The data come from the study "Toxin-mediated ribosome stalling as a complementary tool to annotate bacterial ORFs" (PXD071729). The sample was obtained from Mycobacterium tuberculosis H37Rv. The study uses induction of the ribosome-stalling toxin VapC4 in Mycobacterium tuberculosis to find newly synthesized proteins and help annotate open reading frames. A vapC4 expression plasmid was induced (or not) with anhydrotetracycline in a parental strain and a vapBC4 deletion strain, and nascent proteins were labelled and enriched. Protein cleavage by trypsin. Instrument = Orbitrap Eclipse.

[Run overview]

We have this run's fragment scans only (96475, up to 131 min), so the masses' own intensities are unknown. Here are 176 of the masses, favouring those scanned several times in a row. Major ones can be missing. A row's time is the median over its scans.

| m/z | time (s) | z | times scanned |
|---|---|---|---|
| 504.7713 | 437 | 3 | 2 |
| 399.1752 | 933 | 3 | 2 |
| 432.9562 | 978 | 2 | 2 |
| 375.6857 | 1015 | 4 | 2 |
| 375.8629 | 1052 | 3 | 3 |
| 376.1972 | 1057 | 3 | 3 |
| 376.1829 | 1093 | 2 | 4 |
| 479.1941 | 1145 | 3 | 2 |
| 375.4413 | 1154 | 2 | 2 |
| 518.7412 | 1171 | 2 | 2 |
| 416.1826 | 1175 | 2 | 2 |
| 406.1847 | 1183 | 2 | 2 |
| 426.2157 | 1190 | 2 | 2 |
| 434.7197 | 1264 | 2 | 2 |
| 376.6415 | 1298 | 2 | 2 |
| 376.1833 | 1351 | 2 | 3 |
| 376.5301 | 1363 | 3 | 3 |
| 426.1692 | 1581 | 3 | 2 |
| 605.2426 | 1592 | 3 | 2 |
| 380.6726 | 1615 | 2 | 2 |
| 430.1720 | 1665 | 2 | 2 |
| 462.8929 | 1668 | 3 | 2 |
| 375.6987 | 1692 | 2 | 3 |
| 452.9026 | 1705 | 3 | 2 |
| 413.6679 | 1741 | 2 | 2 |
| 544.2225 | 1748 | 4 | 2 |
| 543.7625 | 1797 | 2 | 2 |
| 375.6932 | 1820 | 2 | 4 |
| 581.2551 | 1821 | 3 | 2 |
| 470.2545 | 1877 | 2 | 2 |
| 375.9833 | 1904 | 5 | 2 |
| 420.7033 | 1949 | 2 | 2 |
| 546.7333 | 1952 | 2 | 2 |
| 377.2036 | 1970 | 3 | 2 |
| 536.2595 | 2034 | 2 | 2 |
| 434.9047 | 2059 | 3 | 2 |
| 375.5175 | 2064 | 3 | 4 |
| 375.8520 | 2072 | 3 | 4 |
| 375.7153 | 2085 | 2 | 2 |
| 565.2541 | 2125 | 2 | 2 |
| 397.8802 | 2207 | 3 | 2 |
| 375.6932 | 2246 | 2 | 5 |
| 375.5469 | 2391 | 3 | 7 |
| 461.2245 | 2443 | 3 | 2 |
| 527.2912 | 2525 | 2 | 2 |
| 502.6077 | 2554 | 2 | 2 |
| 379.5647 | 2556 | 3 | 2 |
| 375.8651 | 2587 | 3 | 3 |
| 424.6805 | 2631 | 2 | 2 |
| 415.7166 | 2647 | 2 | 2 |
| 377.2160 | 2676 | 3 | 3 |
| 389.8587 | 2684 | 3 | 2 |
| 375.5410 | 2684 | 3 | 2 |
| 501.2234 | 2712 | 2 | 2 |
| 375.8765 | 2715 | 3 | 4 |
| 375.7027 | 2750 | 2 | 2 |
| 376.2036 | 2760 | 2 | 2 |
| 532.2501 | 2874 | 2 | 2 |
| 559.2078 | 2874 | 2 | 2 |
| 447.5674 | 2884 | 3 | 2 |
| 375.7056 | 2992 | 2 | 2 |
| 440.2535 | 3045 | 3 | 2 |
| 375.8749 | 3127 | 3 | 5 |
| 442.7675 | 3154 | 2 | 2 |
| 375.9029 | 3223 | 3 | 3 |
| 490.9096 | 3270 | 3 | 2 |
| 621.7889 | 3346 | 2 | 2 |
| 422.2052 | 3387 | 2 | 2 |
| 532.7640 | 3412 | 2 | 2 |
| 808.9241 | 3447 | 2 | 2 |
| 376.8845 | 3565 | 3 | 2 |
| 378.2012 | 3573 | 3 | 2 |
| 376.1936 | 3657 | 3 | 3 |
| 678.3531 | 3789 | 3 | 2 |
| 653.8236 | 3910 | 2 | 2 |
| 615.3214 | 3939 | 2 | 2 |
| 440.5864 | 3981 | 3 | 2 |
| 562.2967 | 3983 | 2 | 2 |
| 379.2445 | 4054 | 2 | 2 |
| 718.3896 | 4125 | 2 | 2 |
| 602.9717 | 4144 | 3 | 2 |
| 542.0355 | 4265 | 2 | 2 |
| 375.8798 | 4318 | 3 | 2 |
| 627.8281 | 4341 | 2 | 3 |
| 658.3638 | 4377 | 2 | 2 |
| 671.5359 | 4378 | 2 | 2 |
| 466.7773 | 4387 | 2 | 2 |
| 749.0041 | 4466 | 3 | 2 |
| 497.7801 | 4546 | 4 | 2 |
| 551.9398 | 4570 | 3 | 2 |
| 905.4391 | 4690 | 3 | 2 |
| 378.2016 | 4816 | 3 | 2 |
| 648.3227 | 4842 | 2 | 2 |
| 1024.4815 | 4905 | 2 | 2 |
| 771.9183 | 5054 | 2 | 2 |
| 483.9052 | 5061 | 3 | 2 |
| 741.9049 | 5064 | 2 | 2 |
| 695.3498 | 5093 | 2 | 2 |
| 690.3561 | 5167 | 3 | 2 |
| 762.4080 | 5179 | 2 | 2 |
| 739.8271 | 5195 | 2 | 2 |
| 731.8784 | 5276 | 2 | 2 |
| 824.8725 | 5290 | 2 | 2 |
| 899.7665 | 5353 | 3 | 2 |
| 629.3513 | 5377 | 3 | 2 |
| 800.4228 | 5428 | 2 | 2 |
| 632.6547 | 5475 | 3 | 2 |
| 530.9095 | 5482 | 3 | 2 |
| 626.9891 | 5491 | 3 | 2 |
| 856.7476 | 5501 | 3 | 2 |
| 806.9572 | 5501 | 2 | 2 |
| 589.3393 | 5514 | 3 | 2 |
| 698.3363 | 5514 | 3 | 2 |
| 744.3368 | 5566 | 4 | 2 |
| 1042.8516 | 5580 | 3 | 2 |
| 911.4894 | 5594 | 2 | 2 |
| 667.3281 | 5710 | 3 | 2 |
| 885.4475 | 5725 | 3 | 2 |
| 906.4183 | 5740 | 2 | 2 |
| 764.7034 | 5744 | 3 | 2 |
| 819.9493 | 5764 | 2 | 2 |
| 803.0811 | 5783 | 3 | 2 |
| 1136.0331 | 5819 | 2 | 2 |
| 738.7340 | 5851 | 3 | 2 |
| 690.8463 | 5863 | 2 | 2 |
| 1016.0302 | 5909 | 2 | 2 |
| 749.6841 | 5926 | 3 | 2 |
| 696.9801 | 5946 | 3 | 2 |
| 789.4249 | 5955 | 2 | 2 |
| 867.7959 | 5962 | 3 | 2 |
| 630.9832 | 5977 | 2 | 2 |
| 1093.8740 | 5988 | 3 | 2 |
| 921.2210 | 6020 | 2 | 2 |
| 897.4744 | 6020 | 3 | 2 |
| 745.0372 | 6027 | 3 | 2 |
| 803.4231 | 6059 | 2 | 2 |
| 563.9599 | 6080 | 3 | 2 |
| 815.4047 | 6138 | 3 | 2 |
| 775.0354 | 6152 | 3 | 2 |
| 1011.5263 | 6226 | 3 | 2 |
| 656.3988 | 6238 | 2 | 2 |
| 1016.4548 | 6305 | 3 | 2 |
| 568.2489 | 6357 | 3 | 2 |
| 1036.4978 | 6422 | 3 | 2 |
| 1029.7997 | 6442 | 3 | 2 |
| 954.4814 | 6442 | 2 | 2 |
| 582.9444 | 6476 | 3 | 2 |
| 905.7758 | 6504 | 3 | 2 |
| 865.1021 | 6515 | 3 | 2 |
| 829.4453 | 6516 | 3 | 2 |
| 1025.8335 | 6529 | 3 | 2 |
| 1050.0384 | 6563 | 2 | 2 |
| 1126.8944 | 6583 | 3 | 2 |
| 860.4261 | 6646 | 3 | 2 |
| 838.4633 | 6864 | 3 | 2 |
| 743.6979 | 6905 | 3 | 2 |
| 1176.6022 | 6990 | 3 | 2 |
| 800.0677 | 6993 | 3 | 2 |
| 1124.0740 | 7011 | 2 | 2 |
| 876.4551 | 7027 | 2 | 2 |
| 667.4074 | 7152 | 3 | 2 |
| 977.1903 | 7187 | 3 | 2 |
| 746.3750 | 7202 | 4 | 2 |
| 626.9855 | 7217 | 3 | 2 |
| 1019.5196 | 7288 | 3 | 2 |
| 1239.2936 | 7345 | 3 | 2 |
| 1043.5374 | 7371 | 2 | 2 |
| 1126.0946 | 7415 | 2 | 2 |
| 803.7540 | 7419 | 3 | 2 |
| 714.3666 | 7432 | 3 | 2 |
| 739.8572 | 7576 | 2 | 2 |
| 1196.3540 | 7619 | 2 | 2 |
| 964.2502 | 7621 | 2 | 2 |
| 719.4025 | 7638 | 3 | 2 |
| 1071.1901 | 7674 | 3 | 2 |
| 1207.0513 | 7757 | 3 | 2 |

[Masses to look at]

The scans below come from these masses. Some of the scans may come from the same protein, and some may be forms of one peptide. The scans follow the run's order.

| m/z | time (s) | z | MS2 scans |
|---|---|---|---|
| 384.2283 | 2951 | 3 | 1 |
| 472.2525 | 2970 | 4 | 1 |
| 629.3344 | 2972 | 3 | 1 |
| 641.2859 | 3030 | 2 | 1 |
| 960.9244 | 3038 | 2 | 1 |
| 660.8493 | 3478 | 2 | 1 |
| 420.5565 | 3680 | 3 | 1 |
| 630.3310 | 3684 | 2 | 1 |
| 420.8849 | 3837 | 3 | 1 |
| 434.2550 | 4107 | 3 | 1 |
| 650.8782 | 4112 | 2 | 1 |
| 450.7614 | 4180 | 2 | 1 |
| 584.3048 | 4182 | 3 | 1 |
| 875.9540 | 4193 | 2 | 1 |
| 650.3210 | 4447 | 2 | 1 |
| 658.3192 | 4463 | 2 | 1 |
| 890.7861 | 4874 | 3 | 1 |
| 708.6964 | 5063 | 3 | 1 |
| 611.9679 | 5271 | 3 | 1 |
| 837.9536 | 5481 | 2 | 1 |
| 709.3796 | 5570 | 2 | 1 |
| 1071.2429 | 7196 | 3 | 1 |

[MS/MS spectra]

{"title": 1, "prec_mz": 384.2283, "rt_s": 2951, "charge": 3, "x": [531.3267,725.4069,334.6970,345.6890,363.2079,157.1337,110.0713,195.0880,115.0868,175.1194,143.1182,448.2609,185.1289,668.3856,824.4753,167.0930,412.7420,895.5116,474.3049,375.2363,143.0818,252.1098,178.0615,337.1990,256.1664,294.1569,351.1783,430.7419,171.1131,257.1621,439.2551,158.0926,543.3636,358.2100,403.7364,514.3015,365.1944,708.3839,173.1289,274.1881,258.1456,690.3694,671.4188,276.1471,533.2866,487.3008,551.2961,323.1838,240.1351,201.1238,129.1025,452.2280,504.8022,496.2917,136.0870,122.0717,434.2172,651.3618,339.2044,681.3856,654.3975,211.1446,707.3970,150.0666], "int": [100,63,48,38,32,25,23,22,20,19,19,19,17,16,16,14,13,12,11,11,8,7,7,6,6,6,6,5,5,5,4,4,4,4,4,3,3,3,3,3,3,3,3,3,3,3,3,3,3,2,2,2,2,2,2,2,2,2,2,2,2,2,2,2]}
Fragment matches:
175.12 → y1 +R
274.19 → y2 +V
375.24 → y3 +T
474.30 → y4 +V
531.33 → y5 +G
668.39 → y6 +H
334.70 → y6^2+
725.41 → y7 +G
363.21 → y7^2+
824.48 → y8 +V
412.74 → y8^2+
895.51 → y9 +A
448.26 → y9^2+
504.80 → y10^2+ +I
143.08 → b2 +AA
256.17 → b3 +I
158.09 → y1-NH3
257.16 → y2-NH3
358.21 → y3-NH3
514.30 → y5-NH3
651.36 → y6-NH3
707.40 → y7-H2O
708.38 → y7-NH3
403.74 → y8-H2O^2+
496.29 → y10-NH3^2+
115.09 → a2
143.12 → internal-AV-CO
157.13 → internal-AI-CO
167.09 → internal-GH-CO
171.11 → internal-AV
173.13 → internal-VT-CO
185.13 → internal-AI
195.09 → internal-GH
201.12 → internal-VT
240.14 → internal-GVT-H2O
252.11 → internal-GHG
258.15 → internal-GVT
294.16 → internal-VGH
351.18 → internal-VGHG
365.19 → internal-AVGH
110.07 → imm H
Top hit: AAIAVGHGVTVR, near certain
Source protein: Long-chain-fatty-acid--AMP ligase FadD32 (fadD32, O53580)

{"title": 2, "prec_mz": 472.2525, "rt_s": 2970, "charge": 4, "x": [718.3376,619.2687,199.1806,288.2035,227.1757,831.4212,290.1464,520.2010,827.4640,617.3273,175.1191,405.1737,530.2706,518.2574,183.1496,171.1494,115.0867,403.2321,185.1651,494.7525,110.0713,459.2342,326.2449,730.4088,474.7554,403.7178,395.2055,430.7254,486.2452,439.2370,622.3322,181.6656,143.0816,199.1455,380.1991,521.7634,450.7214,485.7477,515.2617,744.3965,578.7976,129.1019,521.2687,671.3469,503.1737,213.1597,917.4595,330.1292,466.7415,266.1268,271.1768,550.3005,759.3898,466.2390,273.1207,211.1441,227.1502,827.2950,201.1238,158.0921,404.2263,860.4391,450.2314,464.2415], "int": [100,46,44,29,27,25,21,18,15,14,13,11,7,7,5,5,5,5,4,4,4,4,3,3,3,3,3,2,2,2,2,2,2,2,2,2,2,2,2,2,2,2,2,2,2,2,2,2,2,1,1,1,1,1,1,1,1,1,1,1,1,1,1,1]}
Fragment matches:
175.12 → y1 +R
288.20 → y2 +I
403.23 → y3 +D
518.26 → y4 +D
617.33 → y5 +V
730.41 → y6 +I
827.46 → y7 +P
143.08 → b2 +AA
466.24 → b9^2+
530.27 → b10^2+ +Q
578.80 → b11^2+ +P
158.09 → y1-NH3
271.18 → y2-NH3
521.27 → b10-H2O^2+
115.09 → a2
330.13 → internal-VDD
110.07 → imm H
466.74 → b9^2+ 13C
Top hit: AAGTHKLDHQPIVDDIR, near certain
Source protein: Long-chain-fatty-acid--AMP ligase FadD32 (fadD32, O53580)
Another precursor seems to contribute: ILVVDDDR/2 at m/z 472.76, with b2 227.18, y2 290.15, b3 326.24, y3 405.17, y4 520.20, y5 619.27, y6 718.34, y7 831.42

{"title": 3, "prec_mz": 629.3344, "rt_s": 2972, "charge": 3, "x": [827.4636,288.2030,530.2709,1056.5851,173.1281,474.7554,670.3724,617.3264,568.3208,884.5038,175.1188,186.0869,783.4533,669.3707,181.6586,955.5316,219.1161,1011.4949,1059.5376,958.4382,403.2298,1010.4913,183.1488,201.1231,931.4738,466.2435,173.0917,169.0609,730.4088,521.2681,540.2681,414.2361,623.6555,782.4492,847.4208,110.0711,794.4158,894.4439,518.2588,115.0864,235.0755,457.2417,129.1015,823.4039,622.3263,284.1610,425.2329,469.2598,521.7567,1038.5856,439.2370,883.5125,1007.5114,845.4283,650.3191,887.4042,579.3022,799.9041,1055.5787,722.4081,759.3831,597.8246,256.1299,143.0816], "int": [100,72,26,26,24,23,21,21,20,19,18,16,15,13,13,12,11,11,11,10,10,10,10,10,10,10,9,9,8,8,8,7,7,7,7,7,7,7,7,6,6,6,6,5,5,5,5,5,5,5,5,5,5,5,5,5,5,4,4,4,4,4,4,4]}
Same neutral mass as scan 2, in a different charge state and at about the same time. The peaks in common include that scan's b10^2+, y1, y2, y3, y4, y5, y6 and y7.
Fragment matches:
175.12 → y1 +R
288.20 → y2 +I
403.23 → y3 +D
518.26 → y4 +D
617.33 → y5 +V
730.41 → y6 +I
827.46 → y7 +P
414.24 → y7^2+
955.53 → y8 +Q
143.08 → b2 +AA
794.42 → b8
931.47 → b9 +H
466.24 → b9^2+
1059.54 → b10 +Q
530.27 → b10^2+
799.90 → b15^2+
469.26 → y8-H2O^2+
457.24 → b9-H2O^2+
521.27 → b10-H2O^2+
521.76 → b10-NH3^2+
115.09 → a2
623.66 → parent-NH3^3+
540.27 → internal-PIVDD
110.07 → imm H
Top hit: AAGTHKLDHQPIVDDIR, near certain
Source protein: Long-chain-fatty-acid--AMP ligase FadD32 (fadD32, O53580)

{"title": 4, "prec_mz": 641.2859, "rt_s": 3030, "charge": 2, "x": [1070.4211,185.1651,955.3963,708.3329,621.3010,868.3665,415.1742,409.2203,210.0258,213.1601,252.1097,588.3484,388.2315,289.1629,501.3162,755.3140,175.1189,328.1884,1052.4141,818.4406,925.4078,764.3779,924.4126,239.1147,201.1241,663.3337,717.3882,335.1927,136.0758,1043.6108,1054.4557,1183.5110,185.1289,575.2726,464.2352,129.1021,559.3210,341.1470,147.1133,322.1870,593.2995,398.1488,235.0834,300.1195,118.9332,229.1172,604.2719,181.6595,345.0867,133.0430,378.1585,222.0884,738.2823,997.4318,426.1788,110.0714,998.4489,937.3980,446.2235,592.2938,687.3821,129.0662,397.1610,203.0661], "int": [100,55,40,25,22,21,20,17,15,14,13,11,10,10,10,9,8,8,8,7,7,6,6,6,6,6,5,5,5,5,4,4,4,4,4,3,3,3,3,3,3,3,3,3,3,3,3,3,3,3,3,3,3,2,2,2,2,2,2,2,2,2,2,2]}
Fragment matches:
147.11 → y1 +K
335.19 → y3 +ST
464.24 → y4 +E
592.29 → y5 +Q
663.33 → y6 +A
764.38 → y7 +T
924.41 → y8 +C[Carbamidomethyl]
229.12 → b2 +DL
129.10 → y1-H2O
446.22 → y4-H2O
575.27 → y5-NH3
201.12 → a2
133.04 → imm C(cam)
Top hit: DLEC[Carbamidomethyl]TAQESTK, very likely
Source protein: Long-chain-fatty-acid--AMP ligase FadD32 (fadD32, O53580)

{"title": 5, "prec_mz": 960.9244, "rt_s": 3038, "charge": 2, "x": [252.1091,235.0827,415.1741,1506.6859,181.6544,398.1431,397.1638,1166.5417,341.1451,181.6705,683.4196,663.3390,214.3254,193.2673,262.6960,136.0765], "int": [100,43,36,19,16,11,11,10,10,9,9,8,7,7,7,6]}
Fragment matches:
663.34 → y6
1166.54 → y10
1506.69 → y13 +PQD
252.11 → b2 +NH
415.17 → b3 +Y
235.08 → b2-NH3
397.16 → b3-H2O
398.14 → b3-NH3
341.15 → internal-PQD
136.08 → imm Y
Top hit: NHYPQDLEC[Carbamidomethyl]TAQESTK, very likely
Source protein: Long-chain-fatty-acid--AMP ligase FadD32 (fadD32, O53580)

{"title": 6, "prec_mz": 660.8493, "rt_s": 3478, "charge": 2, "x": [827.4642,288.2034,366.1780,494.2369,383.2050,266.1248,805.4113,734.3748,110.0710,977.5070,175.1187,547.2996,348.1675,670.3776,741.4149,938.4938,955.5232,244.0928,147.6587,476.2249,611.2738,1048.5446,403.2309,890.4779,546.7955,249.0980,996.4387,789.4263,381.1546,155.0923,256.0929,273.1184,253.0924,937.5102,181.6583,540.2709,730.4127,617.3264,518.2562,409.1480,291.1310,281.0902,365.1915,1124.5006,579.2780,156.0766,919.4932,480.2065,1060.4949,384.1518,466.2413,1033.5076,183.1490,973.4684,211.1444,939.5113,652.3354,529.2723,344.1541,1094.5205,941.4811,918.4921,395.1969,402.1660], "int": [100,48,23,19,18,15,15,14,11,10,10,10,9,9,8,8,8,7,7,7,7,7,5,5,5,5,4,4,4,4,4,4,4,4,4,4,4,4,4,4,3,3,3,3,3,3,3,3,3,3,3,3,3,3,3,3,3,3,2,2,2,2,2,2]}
Against scan 2, the neutral mass is about 565.30 Da lighter. Recurring here: that scan's y1, y2, y3, y4, y5, y6 and y7.
Fragment matches:
175.12 → y1 +R
288.20 → y2 +I
403.23 → y3 +D
518.26 → y4 +D
617.33 → y5 +V
730.41 → y6 +I
827.46 → y7 +P
955.52 → y8 +Q
546.80 → y9^2+ +H
366.18 → b3 +LDH
494.24 → b4 +Q
937.51 → y8-H2O
938.49 → y8-NH3
348.17 → b3-H2O
476.22 → b4-H2O
466.24 → a4
652.34 → parent-NH3^2+
183.15 → internal-PI-CO
211.14 → internal-PI
253.09 → internal-DH
266.12 → internal-HQ
381.15 → internal-DHQ
540.27 → internal-PIVDD
110.07 → imm H
Top hit: LDHQPIVDDIR, near certain
Source protein: Long-chain-fatty-acid--AMP ligase FadD32 (fadD32, O53580)
Another precursor seems to contribute: SGQASTIEPFQR/2 at m/z 660.83, with b3 273.12, y4 547.30, y6 789.43, y7 890.48, y8 977.51, y9 1048.54

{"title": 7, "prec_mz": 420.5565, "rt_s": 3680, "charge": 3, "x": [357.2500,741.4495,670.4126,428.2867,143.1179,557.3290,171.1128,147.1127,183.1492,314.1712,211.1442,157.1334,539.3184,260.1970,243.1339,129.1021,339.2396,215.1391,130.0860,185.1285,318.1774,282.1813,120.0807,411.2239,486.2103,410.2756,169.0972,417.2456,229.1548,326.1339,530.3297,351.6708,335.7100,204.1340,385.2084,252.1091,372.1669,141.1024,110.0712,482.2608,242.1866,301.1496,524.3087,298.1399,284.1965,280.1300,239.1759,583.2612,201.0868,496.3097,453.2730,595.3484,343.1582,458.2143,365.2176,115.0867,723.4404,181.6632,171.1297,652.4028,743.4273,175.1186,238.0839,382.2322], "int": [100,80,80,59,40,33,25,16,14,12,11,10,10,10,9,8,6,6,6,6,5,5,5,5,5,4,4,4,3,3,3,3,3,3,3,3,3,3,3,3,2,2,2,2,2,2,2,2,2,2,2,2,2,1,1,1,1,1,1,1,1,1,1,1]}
Fragment matches:
147.11 → y1 +K
204.13 → y2 +G
318.18 → y3 +N
417.25 → y4 +V
530.33 → y5 +I
372.17 → b3 +AYH
486.21 → b4 +N
583.26 → b5 +P
129.10 → y1-H2O
130.09 → y1-NH3
301.15 → y3-NH3
458.21 → a4
110.07 → imm H
120.08 → imm F
Top hit: AYHNPFIVNGK, very likely
Source protein: Long-chain-fatty-acid--AMP ligase FadD32 (fadD32, O53580)
Another precursor seems to contribute: VALEAPLK/2 at m/z 420.76, with b2 171.11, y2 260.20, b3 284.20, y3 357.25, y4 428.29, y5 557.33, y6 670.41, y7 741.45

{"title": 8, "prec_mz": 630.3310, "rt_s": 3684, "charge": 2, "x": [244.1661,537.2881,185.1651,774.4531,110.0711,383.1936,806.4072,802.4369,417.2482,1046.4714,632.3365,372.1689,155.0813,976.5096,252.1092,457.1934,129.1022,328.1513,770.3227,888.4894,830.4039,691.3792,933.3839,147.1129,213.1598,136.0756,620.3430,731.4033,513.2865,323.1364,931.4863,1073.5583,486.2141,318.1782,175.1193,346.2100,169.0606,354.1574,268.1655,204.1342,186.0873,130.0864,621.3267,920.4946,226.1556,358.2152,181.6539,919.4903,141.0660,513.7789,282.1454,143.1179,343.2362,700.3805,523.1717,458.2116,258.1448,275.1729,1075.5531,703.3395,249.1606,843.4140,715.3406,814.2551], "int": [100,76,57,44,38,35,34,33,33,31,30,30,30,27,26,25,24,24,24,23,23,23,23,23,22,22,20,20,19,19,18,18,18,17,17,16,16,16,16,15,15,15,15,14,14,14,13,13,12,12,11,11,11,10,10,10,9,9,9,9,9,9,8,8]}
The same neutral mass as scan 7, at another charge and at about the same time. Recurring here: scan 7's b3, b4, y1, y2, y3 and y4.
Fragment matches:
147.11 → y1 +K
204.13 → y2 +G
318.18 → y3 +N
417.25 → y4 +V
774.45 → y7 +PFI
888.49 → y8 +N
513.29 → y9^2+ +H
372.17 → b3 +AYH
486.21 → b4 +N
843.41 → b7 +PFI
129.10 → y1-H2O
130.09 → y1-NH3
354.16 → b3-H2O
621.33 → parent-H2O^2+
358.22 → internal-PFI
110.07 → imm H
136.08 → imm Y
Top hit: AYHNPFIVNGK, near certain
Source protein: Long-chain-fatty-acid--AMP ligase FadD32 (fadD32, O53580)
Another precursor seems to contribute: ANPGLDAGGYVPK/2 at m/z 629.83, with b2 186.09, y2 244.17, y3 343.24, y6 620.34, y7 691.38, y8 806.41, y9 919.49, y10 976.51

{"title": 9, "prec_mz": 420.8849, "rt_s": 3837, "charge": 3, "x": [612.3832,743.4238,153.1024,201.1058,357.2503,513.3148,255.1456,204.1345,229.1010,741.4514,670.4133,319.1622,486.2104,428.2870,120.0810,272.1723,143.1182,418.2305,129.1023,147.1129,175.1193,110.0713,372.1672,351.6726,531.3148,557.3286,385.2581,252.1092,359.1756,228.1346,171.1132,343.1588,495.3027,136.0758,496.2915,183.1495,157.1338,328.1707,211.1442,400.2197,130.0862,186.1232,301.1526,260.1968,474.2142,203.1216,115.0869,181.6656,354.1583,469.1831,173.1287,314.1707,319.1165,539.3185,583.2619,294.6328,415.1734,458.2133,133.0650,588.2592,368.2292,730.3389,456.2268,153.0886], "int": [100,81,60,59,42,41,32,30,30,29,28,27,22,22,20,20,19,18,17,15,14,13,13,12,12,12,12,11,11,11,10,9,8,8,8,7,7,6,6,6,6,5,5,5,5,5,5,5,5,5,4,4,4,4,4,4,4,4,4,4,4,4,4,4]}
Relative to scan 7, this peptide measures about 0.99 Da heavier. Shared peaks include that scan's b3, b4, b5, y1 and y2. Moved by the same mass: that scan's y3 to 319.16, y4 to 418.23, y5 to 531.31.
Fragment matches:
147.11 → y1 +K
204.13 → y2 +G
319.16 → y3 +N[Deamidated]
418.23 → y4 +V
531.31 → y5 +I
372.17 → b3 +AYH
486.21 → b4 +N
583.26 → b5 +P
730.34 → b6 +F
129.10 → y1-H2O
130.09 → y1-NH3
186.12 → y2-H2O
301.15 → y3-H2O
400.22 → y4-H2O
201.11 → y4-NH3^2+
354.16 → b3-H2O
469.18 → b4-NH3
458.21 → a4
415.17 → internal-YHN
110.07 → imm H
120.08 → imm F
136.08 → imm Y
Top hit: AYHNPFIVN[Deamidated]GK, near certain
Source protein: Long-chain-fatty-acid--AMP ligase FadD32 (fadD32, O53580)

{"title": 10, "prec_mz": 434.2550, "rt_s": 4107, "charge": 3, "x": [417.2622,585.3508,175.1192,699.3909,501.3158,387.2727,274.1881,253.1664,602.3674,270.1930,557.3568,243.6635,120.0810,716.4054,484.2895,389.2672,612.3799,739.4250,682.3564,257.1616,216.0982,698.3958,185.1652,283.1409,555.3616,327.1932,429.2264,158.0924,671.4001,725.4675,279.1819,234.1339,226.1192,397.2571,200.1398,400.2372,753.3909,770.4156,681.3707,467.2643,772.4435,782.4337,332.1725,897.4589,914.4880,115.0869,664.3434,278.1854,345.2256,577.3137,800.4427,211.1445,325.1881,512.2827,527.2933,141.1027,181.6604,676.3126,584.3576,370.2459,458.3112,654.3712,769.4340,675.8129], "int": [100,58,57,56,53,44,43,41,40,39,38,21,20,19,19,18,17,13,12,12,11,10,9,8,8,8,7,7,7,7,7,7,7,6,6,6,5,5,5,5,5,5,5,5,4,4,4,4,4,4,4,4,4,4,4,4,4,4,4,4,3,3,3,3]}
Fragment matches:
175.12 → y1 +R
274.19 → y2 +V
387.27 → y3 +L
501.32 → y4 +N
602.37 → y5 +T
716.41 → y6 +N
270.19 → b2 +IR
417.26 → b3 +F
585.35 → b5 +PA
699.39 → b6 +N
800.44 → b7 +T
914.49 → b8 +N
158.09 → y1-NH3
257.16 → y2-NH3
370.25 → y3-NH3
484.29 → y4-NH3
584.36 → y5-H2O
698.40 → y6-H2O
769.43 → y7-H2O
770.42 → y7-NH3
253.17 → b2-NH3
400.24 → b3-NH3
782.43 → b7-H2O
897.46 → b8-NH3
389.27 → a3
557.36 → a5
671.40 → a6
772.44 → a7
216.10 → internal-NT
283.14 → internal-PAN
120.08 → imm F
Top hit: IRFPANTNLVR, near certain
Source protein: Long-chain-fatty-acid--AMP ligase FadD32 (fadD32, O53580)

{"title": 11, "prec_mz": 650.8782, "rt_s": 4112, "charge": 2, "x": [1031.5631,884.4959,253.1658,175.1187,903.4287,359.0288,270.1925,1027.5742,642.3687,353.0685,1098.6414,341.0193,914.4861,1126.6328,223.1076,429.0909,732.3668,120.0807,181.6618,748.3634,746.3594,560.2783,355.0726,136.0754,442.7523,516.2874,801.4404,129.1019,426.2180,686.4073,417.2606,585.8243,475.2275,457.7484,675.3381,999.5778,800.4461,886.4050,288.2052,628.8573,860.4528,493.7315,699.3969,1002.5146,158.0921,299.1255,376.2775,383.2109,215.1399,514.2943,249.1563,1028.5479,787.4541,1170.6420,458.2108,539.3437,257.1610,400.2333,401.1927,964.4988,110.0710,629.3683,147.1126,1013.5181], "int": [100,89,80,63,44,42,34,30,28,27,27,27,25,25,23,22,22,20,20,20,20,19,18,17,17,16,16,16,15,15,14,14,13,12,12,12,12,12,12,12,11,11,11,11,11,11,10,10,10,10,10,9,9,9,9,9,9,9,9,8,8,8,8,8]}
The same neutral mass as scan 10, in a different charge state and at about the same time. Recurring here: that scan's b2, b3, b6, b7, b8 and y1.
Fragment matches:
175.12 → y1 +R
787.45 → y7
884.50 → y8 +P
442.75 → y8^2+
1031.56 → y9 +F
516.29 → y9^2+
270.19 → b2 +IR
417.26 → b3 +F
699.40 → b6 +PAN
800.45 → b7 +T
914.49 → b8 +N
457.75 → b8^2+
1027.57 → b9 +L
514.29 → b9^2+
1126.63 → b10 +V
158.09 → y1-NH3
257.16 → y2-NH3
1170.64 → y10-NH3
585.82 → y10-NH3^2+
253.17 → b2-NH3
400.23 → b3-NH3
999.58 → a9
1098.64 → a10
642.37 → parent-NH3^2+
120.08 → imm F
Top hit: IRFPANTNLVR, near certain
Source protein: Long-chain-fatty-acid--AMP ligase FadD32 (fadD32, O53580)

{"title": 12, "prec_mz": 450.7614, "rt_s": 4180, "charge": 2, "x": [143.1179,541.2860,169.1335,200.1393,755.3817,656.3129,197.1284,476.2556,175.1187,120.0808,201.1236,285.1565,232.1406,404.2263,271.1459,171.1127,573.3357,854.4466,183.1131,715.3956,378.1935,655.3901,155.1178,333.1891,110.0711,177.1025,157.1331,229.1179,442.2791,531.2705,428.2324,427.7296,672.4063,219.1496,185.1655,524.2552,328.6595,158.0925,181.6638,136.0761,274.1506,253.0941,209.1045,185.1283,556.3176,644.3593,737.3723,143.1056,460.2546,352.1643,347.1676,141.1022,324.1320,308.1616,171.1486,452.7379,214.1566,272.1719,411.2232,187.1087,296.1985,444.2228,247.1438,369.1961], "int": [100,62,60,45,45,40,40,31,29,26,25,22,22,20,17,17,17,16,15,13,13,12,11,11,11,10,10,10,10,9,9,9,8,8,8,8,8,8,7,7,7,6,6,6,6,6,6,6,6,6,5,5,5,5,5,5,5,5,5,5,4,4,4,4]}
Fragment matches:
175.12 → y1 +R
232.14 → y2 +G
347.17 → y3 +D
460.25 → y4 +I
573.34 → y5 +I
672.41 → y6 +V
229.12 → b2 +DL
158.09 → y1-NH3
556.32 → y5-NH3
201.12 → a2
Top hit: DLVIIDGR, near certain
Source protein: Long-chain-fatty-acid--AMP ligase FadD32 (fadD32, O53580)
Another precursor seems to contribute: GINIPVVDHATGR/3 at m/z 450.25, with b2 171.11, b3 285.16, y3 333.19, y4 404.23, y5 541.29, y6 656.31, y7 755.38, y8 854.45

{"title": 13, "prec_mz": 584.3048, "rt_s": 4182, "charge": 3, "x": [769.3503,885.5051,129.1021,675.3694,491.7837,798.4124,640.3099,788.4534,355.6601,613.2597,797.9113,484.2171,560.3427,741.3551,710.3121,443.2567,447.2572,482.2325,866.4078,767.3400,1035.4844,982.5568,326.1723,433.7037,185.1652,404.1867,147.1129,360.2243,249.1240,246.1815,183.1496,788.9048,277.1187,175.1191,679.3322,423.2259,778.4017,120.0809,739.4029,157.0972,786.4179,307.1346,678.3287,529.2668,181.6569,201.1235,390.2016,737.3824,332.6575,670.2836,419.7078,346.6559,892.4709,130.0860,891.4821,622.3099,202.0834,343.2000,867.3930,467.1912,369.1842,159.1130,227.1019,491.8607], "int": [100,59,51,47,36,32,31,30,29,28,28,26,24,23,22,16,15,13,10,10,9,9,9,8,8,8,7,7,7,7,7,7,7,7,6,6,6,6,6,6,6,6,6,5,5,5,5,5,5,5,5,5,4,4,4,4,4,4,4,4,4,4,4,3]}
Fragment matches:
147.11 → y1 +K
246.18 → y2 +V
360.22 → y3 +N
447.26 → y4 +S
560.34 → y5 +L
675.37 → y6 +D
788.45 → y7 +L
885.51 → y8 +P
443.26 → y8^2+
982.56 → y9 +P
491.78 → y9^2+
797.91 → y14^2+
157.10 → b2 +GV
640.31 → b6
769.35 → b7 +E
866.41 → b8 +P
433.70 → b8^2+
482.23 → b9^2+ +P
130.09 → y1-NH3
343.20 → y3-NH3
788.90 → y14-H2O^2+
129.10 → a2
741.36 → a7
201.12 → internal-LS
202.08 → internal-SN
227.10 → internal-EP
326.17 → internal-PLD
423.23 → internal-PPLD
484.22 → internal-PRDD
613.26 → internal-PRDDE
710.31 → internal-PRDDEP
798.41 → y14^2+ 13C
Top hit: GVPRDDEPPLDLSNVK, near certain
Source protein: Long-chain-fatty-acid--AMP ligase FadD32 (fadD32, O53580)

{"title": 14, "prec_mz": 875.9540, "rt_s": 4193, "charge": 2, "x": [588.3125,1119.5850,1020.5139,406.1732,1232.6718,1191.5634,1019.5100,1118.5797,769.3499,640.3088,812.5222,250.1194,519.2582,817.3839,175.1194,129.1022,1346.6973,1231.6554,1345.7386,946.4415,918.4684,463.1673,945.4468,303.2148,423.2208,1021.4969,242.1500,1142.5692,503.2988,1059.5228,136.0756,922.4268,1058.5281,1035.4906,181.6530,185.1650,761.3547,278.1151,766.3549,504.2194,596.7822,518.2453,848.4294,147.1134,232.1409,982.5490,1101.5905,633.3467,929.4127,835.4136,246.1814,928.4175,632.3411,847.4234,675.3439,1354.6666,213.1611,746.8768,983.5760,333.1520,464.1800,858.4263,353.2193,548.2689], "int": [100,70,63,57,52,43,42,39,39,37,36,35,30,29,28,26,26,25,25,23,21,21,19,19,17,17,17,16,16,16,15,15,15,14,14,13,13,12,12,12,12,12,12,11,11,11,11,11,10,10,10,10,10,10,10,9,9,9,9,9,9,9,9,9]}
Same neutral mass as scan 13, in a different charge state and at about the same time. The peaks in common include that scan's b6, b7, y1, y2 and y9.
Fragment matches:
147.11 → y1 +K
246.18 → y2 +V
982.55 → y9
640.31 → b6
769.35 → b7 +E
1191.56 → b11
945.45 → b9-H2O
946.44 → b9-NH3
1058.53 → b10-H2O
1059.52 → b10-NH3
129.10 → a2
Top hit: GVPRDDEPPLDLSNVK, very likely
Source protein: Long-chain-fatty-acid--AMP ligase FadD32 (fadD32, O53580)
Another precursor seems to contribute: NYQLLVTAQTDAEKR/2 at m/z 875.46, with y1 175.12, b2 278.12, y2 303.21, b3 406.17, b4 519.26, b5 632.34, y7 847.42, y8 918.47, y9 1019.51, y10 1118.58

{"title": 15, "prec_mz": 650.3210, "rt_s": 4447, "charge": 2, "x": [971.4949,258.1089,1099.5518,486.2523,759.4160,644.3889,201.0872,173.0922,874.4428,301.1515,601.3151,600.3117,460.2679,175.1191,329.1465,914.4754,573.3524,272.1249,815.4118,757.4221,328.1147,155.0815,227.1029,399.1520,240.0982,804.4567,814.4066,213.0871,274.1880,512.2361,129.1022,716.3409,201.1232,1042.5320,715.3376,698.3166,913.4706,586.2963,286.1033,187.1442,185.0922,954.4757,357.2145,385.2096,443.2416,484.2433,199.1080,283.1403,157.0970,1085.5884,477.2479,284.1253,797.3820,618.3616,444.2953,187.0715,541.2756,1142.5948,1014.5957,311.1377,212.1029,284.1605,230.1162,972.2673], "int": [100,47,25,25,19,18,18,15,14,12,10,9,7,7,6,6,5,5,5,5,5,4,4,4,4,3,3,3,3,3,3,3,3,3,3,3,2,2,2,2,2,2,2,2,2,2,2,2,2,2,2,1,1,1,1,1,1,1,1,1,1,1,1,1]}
Fragment matches:
175.12 → y1 +R
274.19 → y2 +V
460.27 → y3 +W
573.35 → y4 +L
644.39 → y5 +A
759.42 → y6 +D
874.44 → y7 +D
971.49 → y8 +P
486.25 → y8^2+
1042.53 → y9 +A
1099.55 → y10 +G
201.09 → b2 +AE
258.11 → b3 +G
329.15 → b4 +A
443.24 → y3-NH3
954.48 → y8-NH3
477.25 → y8-H2O^2+
541.28 → y10-H2O^2+
240.10 → b3-H2O
311.14 → b4-H2O
173.09 → a2
230.12 → a3
301.15 → a4
185.09 → internal-PD-CO
187.07 → internal-EG
213.09 → internal-PD
284.13 → internal-APD
328.11 → internal-PDD
399.15 → internal-APDD
512.24 → internal-PDDAL
698.32 → internal-PDDALW
Top hit: AEGAPDDALWVR, near certain
Source protein: Long-chain-fatty-acid--AMP ligase FadD32 (fadD32, O53580)
Another precursor seems to contribute: GVDIVVDPVGGDR/2 at m/z 649.34, with b2 157.10, b3 272.12, b4 385.21, y6 600.31, y7 715.34, y8 814.41, y9 913.47

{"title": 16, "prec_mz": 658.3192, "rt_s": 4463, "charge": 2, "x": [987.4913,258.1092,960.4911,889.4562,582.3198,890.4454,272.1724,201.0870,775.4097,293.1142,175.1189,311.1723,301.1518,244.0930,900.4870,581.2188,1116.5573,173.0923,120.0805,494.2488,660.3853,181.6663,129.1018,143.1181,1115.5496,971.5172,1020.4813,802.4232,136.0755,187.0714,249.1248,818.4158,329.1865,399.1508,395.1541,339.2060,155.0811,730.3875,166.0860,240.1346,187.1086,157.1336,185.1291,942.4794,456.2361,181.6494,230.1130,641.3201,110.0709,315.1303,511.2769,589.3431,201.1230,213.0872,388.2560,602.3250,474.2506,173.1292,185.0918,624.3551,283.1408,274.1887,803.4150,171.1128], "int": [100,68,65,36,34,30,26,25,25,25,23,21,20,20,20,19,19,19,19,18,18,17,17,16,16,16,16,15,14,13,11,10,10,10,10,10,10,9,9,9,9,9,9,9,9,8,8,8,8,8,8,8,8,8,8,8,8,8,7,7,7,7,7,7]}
Relative to scan 15, this peptide measures about 16.00 Da heavier. Shared peaks include scan 15's b2, b3, y1 and y2. Moved by the same mass: that scan's y4 to 589.34, y5 to 660.39, y6 to 775.41, y7 to 890.45, y8 to 987.49.
Fragment matches:
175.12 → y1 +R
274.19 → y2 +V
589.34 → y4 +LW[Oxidation]
660.39 → y5 +A
775.41 → y6 +D
890.45 → y7 +D
987.49 → y8 +P
494.25 → y8^2+
1115.55 → y10 +GA
201.09 → b2 +AE
258.11 → b3 +G
173.09 → a2
230.11 → a3
399.15 → internal-APDD
1116.56 → y10 13C
Top hit: AEGAPDDALW[Oxidation]VR, likely
Source protein: Long-chain-fatty-acid--AMP ligase FadD32 (fadD32, O53580), if the peptide is right

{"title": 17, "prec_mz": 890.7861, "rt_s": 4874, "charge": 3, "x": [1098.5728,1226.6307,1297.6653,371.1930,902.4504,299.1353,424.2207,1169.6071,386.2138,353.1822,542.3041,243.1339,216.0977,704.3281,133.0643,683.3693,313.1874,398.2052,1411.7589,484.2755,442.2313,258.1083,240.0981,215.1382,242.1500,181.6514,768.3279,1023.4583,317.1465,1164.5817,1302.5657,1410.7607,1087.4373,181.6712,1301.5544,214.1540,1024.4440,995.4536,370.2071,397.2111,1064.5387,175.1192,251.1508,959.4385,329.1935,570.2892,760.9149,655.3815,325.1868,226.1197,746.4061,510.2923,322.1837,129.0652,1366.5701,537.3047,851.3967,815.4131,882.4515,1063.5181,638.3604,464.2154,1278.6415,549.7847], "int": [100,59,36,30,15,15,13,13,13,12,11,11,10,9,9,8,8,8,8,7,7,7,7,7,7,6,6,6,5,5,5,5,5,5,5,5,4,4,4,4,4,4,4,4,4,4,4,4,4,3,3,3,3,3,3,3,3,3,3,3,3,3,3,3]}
Fragment matches:
746.41 → y7
1063.52 → y10 +TTD
1164.58 → y11 +T
251.15 → b2 +LH
322.18 → b3 +A
325.19 → b6^2+ +VLD
995.45 → b9 +DC[Carbamidomethyl]A
Top hit: LHAVLDDC[Carbamidomethyl]APSTILTTTDSAEGVRK, very likely
Source protein: Long-chain-fatty-acid--AMP ligase FadD32 (fadD32, O53580)
Another precursor seems to contribute: LEQLAGAPVSC[Carbamidomethyl]IGVGPGR/2 at m/z 890.97, with y1 175.12, b2 243.13, y4 386.21, b4 484.28, y6 542.30, y7 655.38, b7 683.37, y8 815.41, y9 902.45, y12 1169.61, y14 1297.67

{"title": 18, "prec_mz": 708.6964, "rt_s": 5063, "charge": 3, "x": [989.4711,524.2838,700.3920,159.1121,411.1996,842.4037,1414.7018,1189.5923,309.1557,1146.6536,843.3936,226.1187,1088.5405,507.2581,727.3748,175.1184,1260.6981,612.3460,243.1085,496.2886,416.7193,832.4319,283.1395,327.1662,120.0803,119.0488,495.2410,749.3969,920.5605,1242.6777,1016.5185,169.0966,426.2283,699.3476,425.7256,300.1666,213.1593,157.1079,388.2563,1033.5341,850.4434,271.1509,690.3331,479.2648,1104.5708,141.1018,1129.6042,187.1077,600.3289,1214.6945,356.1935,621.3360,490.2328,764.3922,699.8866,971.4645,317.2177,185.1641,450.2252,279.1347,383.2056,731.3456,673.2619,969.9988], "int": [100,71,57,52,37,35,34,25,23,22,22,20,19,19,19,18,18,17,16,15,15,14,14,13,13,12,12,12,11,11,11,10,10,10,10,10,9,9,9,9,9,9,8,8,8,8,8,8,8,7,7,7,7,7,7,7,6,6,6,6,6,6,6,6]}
Fragment matches:
317.22 → y3 +GLK
159.11 → y3^2+
388.26 → y4 +A
612.35 → y6 +SH
727.37 → y7 +D
842.40 → y8 +D
989.47 → y9 +F
495.24 → y9^2+
1088.54 → y10 +V
1189.59 → y11 +T
1414.70 → y13 +PQ
764.39 → y14^2+ +L
187.11 → b2 +SV
971.46 → y9-H2O
699.35 → y13-NH3^2+
169.10 → b2-H2O
283.14 → internal-PAN
309.16 → internal-PQT-H2O
327.17 → internal-PQT
356.19 → internal-NQL
411.20 → internal-PANQ
524.28 → internal-PANQL
621.34 → internal-PANQLP
120.08 → imm F
Top hit: SVPANQLPQTVFDDSHAGLK, near certain
Source protein: Long-chain-fatty-acid--AMP ligase FadD32 (fadD32, O53580)

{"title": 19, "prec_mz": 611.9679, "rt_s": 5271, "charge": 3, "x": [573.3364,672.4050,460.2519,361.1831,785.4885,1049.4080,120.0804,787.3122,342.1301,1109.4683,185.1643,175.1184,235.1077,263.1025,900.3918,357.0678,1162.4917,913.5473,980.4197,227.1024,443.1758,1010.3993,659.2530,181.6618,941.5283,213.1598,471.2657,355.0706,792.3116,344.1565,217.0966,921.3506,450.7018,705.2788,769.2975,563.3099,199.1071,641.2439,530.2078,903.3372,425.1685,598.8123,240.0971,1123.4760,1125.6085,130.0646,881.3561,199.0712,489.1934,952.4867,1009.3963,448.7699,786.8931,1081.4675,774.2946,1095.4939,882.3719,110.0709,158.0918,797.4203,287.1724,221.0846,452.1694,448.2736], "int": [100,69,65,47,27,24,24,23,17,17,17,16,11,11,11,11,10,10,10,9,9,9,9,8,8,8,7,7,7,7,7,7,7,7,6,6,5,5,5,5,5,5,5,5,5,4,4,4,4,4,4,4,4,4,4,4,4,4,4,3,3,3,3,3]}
Fragment matches:
175.12 → y1 +R
361.18 → y3 +GE
460.25 → y4 +V
573.34 → y5 +I
287.17 → y5^2+
672.41 → y6 +V
785.49 → y7 +L
913.55 → y8 +Q
263.10 → b2 +FD
489.19 → b4 +PE
705.28 → b6 +DT
792.31 → b7 +S
921.35 → b8 +E
1049.41 → b9 +Q
1162.49 → b10 +L
158.09 → y1-NH3
344.16 → y3-NH3
448.27 → y8-H2O^2+
774.29 → b7-H2O
903.34 → b8-H2O
235.11 → a2
185.16 → internal-LV-CO
199.11 → internal-PE-CO
213.16 → internal-LV
227.10 → internal-PE
342.13 → internal-DPE
443.18 → internal-PEDT
530.21 → internal-PEDTS
659.25 → internal-PEDTSE
120.08 → imm F
Top hit: FDPEDTSEQLVIVGER, near certain
Source protein: Long-chain-fatty-acid--AMP ligase FadD32 (fadD32, O53580)

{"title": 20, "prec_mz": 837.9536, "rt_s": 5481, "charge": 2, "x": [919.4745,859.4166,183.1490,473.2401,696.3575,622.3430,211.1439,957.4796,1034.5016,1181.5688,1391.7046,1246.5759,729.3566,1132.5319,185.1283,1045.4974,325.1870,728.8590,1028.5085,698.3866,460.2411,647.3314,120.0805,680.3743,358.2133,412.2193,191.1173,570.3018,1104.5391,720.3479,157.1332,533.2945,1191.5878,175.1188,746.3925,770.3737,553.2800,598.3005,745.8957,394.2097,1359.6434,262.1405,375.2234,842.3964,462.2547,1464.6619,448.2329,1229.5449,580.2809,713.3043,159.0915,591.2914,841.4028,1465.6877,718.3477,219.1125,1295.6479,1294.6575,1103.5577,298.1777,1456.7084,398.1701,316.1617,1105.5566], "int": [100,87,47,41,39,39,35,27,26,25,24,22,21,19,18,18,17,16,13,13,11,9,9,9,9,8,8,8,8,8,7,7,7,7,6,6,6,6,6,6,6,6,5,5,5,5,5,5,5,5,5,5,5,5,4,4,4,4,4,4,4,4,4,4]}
Fragment matches:
175.12 → y1 +R
622.34 → y6
919.47 → y9 +PAE
460.24 → y9^2+
1034.50 → y10 +D
1181.57 → y11 +F
591.29 → y11^2+
1294.66 → y12 +L
1391.70 → y13 +P
696.36 → y13^2+
745.90 → y14^2+ +V
185.13 → b2 +IA
157.13 → a2
358.21 → internal-PLF
448.23 → internal-PGHVG
473.24 → internal-PLFD
120.08 → imm F
746.39 → y14^2+ 13C
Top hit: IAVPLFDPAEPGHVGR, near certain
Source protein: Long-chain-fatty-acid--AMP ligase FadD32 (fadD32, O53580)
Another precursor seems to contribute: FAPLNSWPDNASLDK/2 at m/z 837.91, with b2 219.11, y2 262.14, y3 375.22, y4 462.25, y5 533.29, y6 647.33, y8 859.42, y9 1045.50, y10 1132.53, y11 1246.58, y13 1456.71

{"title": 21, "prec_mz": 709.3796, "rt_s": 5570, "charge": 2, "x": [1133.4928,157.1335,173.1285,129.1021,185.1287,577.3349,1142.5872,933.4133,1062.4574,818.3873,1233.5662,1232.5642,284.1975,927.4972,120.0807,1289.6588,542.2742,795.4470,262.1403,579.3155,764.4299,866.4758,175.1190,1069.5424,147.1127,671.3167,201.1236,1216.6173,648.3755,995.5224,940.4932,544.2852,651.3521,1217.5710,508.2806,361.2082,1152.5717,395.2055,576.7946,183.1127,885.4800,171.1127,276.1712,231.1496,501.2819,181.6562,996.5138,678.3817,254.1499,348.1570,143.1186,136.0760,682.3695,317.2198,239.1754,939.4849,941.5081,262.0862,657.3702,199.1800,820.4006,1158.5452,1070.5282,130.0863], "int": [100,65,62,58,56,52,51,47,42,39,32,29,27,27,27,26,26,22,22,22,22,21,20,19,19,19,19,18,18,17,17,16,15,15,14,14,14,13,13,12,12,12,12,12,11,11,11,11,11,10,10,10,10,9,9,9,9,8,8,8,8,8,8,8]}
Fragment matches:
147.11 → y1 +K
317.22 → y3 +GL
577.33 → y5 +PY
648.38 → y6 +A
795.45 → y7 +F
866.48 → y8 +A
995.52 → y9 +E
1142.59 → y10 +F
1289.66 → y11 +F
276.17 → b2 +KF
1158.55 → b10
129.10 → y1-H2O
130.09 → y1-NH3
542.27 → b9-H2O^2+
348.16 → internal-FEA
120.08 → imm F
136.08 → imm Y
Top hit: KFFEAFAPYGLK, near certain
Source protein: Long-chain-fatty-acid--AMP ligase FadD32 (fadD32, O53580)
Another precursor seems to contribute: ALVAEDFEFYGR/2 at m/z 708.85, with y1 175.12, b2 185.13, b3 284.20, y3 395.21, y5 671.32, y6 818.39, y7 933.41, y8 1062.46, y9 1133.49, y10 1232.56

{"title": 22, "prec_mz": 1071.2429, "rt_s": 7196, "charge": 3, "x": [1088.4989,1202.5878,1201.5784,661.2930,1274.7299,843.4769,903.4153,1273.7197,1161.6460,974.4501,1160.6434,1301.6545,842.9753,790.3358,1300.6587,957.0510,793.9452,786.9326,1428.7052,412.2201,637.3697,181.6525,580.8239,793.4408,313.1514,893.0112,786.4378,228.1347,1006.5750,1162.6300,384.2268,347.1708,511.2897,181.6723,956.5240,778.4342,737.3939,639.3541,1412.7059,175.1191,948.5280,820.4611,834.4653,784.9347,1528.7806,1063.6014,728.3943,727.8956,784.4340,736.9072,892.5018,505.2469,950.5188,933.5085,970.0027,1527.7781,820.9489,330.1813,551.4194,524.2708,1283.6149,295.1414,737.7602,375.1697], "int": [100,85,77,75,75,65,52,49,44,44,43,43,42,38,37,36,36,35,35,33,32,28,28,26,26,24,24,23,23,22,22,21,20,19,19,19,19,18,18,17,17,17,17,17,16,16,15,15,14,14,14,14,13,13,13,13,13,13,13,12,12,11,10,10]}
Fragment matches:
175.12 → y1 +R
347.17 → y3 +GD
661.29 → y6 +GQE
790.34 → y7 +E
903.42 → y8 +L
974.45 → y9 +A
1088.50 → y10 +N
1201.58 → y11 +L
1300.66 → y12 +V
1428.71 → y13 +Q
1527.78 → y14 +V
970.00 → y18^2+
933.51 → b9
1160.64 → b11 +LN
580.82 → b11^2+
1273.72 → b12 +L
637.37 → b12^2+
793.44 → b15^2+ +PTN
842.98 → b16^2+ +V
892.50 → b17^2+ +V
956.52 → b18^2+ +Q
1283.61 → y12-NH3
778.43 → b8-H2O
727.90 → b14-NH3^2+
784.43 → b15-H2O^2+
784.93 → b15-NH3^2+
834.47 → b16-NH3^2+
228.13 → internal-VQ
295.14 → internal-PTN-H2O
313.15 → internal-PTN
412.22 → internal-PTNV
511.29 → internal-PTNVV
728.39 → b14-NH3^2+ 13C
793.95 → b15^2+ 13C
843.48 → b16^2+ 13C
893.01 → b17^2+ 13C
1161.65 → b11 13C
1202.59 → y11 13C
1274.73 → b12 13C
1301.65 → y12 13C
1528.78 → y14 13C
Top hit: IPSGVQITHLNLPTNVVQVLNALEGQEGDR, near certain
Source protein: Long-chain-fatty-acid--AMP ligase FadD32 (fadD32, O53580)

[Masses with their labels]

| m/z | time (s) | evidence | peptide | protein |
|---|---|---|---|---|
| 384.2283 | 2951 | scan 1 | AAIAVGHGVTVR | fadD32 |
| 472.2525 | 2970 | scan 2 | AAGTHKLDHQPIVDDIR | fadD32 |
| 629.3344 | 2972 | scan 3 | AAGTHKLDHQPIVDDIR | fadD32 |
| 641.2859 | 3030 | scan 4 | DLEC[Carbamidomethyl]TAQESTK | fadD32 |
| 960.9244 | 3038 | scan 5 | NHYPQDLEC[Carbamidomethyl]TAQESTK | fadD32 |
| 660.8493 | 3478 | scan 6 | LDHQPIVDDIR | fadD32 |
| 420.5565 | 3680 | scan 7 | AYHNPFIVNGK | fadD32 |
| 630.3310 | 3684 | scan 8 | AYHNPFIVNGK | fadD32 |
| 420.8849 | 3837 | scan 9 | AYHNPFIVN[Deamidated]GK | fadD32 |
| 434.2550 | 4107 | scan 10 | IRFPANTNLVR | fadD32 |
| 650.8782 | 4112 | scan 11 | IRFPANTNLVR | fadD32 |
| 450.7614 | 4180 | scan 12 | DLVIIDGR | fadD32 |
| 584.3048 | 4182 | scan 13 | GVPRDDEPPLDLSNVK | fadD32 |
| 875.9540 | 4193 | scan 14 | GVPRDDEPPLDLSNVK | fadD32 |
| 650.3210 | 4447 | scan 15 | AEGAPDDALWVR | fadD32 |
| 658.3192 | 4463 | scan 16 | AEGAPDDALW[Oxidation]VR (uncertain) | fadD32, if the peptide is right |
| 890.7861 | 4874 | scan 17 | LHAVLDDC[Carbamidomethyl]APSTILTTTDSAEGVRK | fadD32 |
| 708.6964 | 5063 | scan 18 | SVPANQLPQTVFDDSHAGLK | fadD32 |
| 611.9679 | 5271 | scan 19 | FDPEDTSEQLVIVGER | fadD32 |
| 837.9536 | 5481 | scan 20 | IAVPLFDPAEPGHVGR | fadD32 |
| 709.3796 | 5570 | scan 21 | KFFEAFAPYGLK | fadD32 |
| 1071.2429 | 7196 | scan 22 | IPSGVQITHLNLPTNVVQVLNALEGQEGDR | fadD32 |

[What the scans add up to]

- Scans 1, 2, 3, 4, 5, 6, 7, 8, 9, 10, 11, 12, 13, 14, 15, 17, 18, 19, 20, 21 and 22: 16 peptides of Long-chain-fatty-acid--AMP ligase FadD32 (fadD32, O53580). These scans cover residues 10-31, 111-151, 200-229, 300-315, 331-342, 462-473, 493-516 and 527-591 of its 637 residues. Scan 16 may belong here too.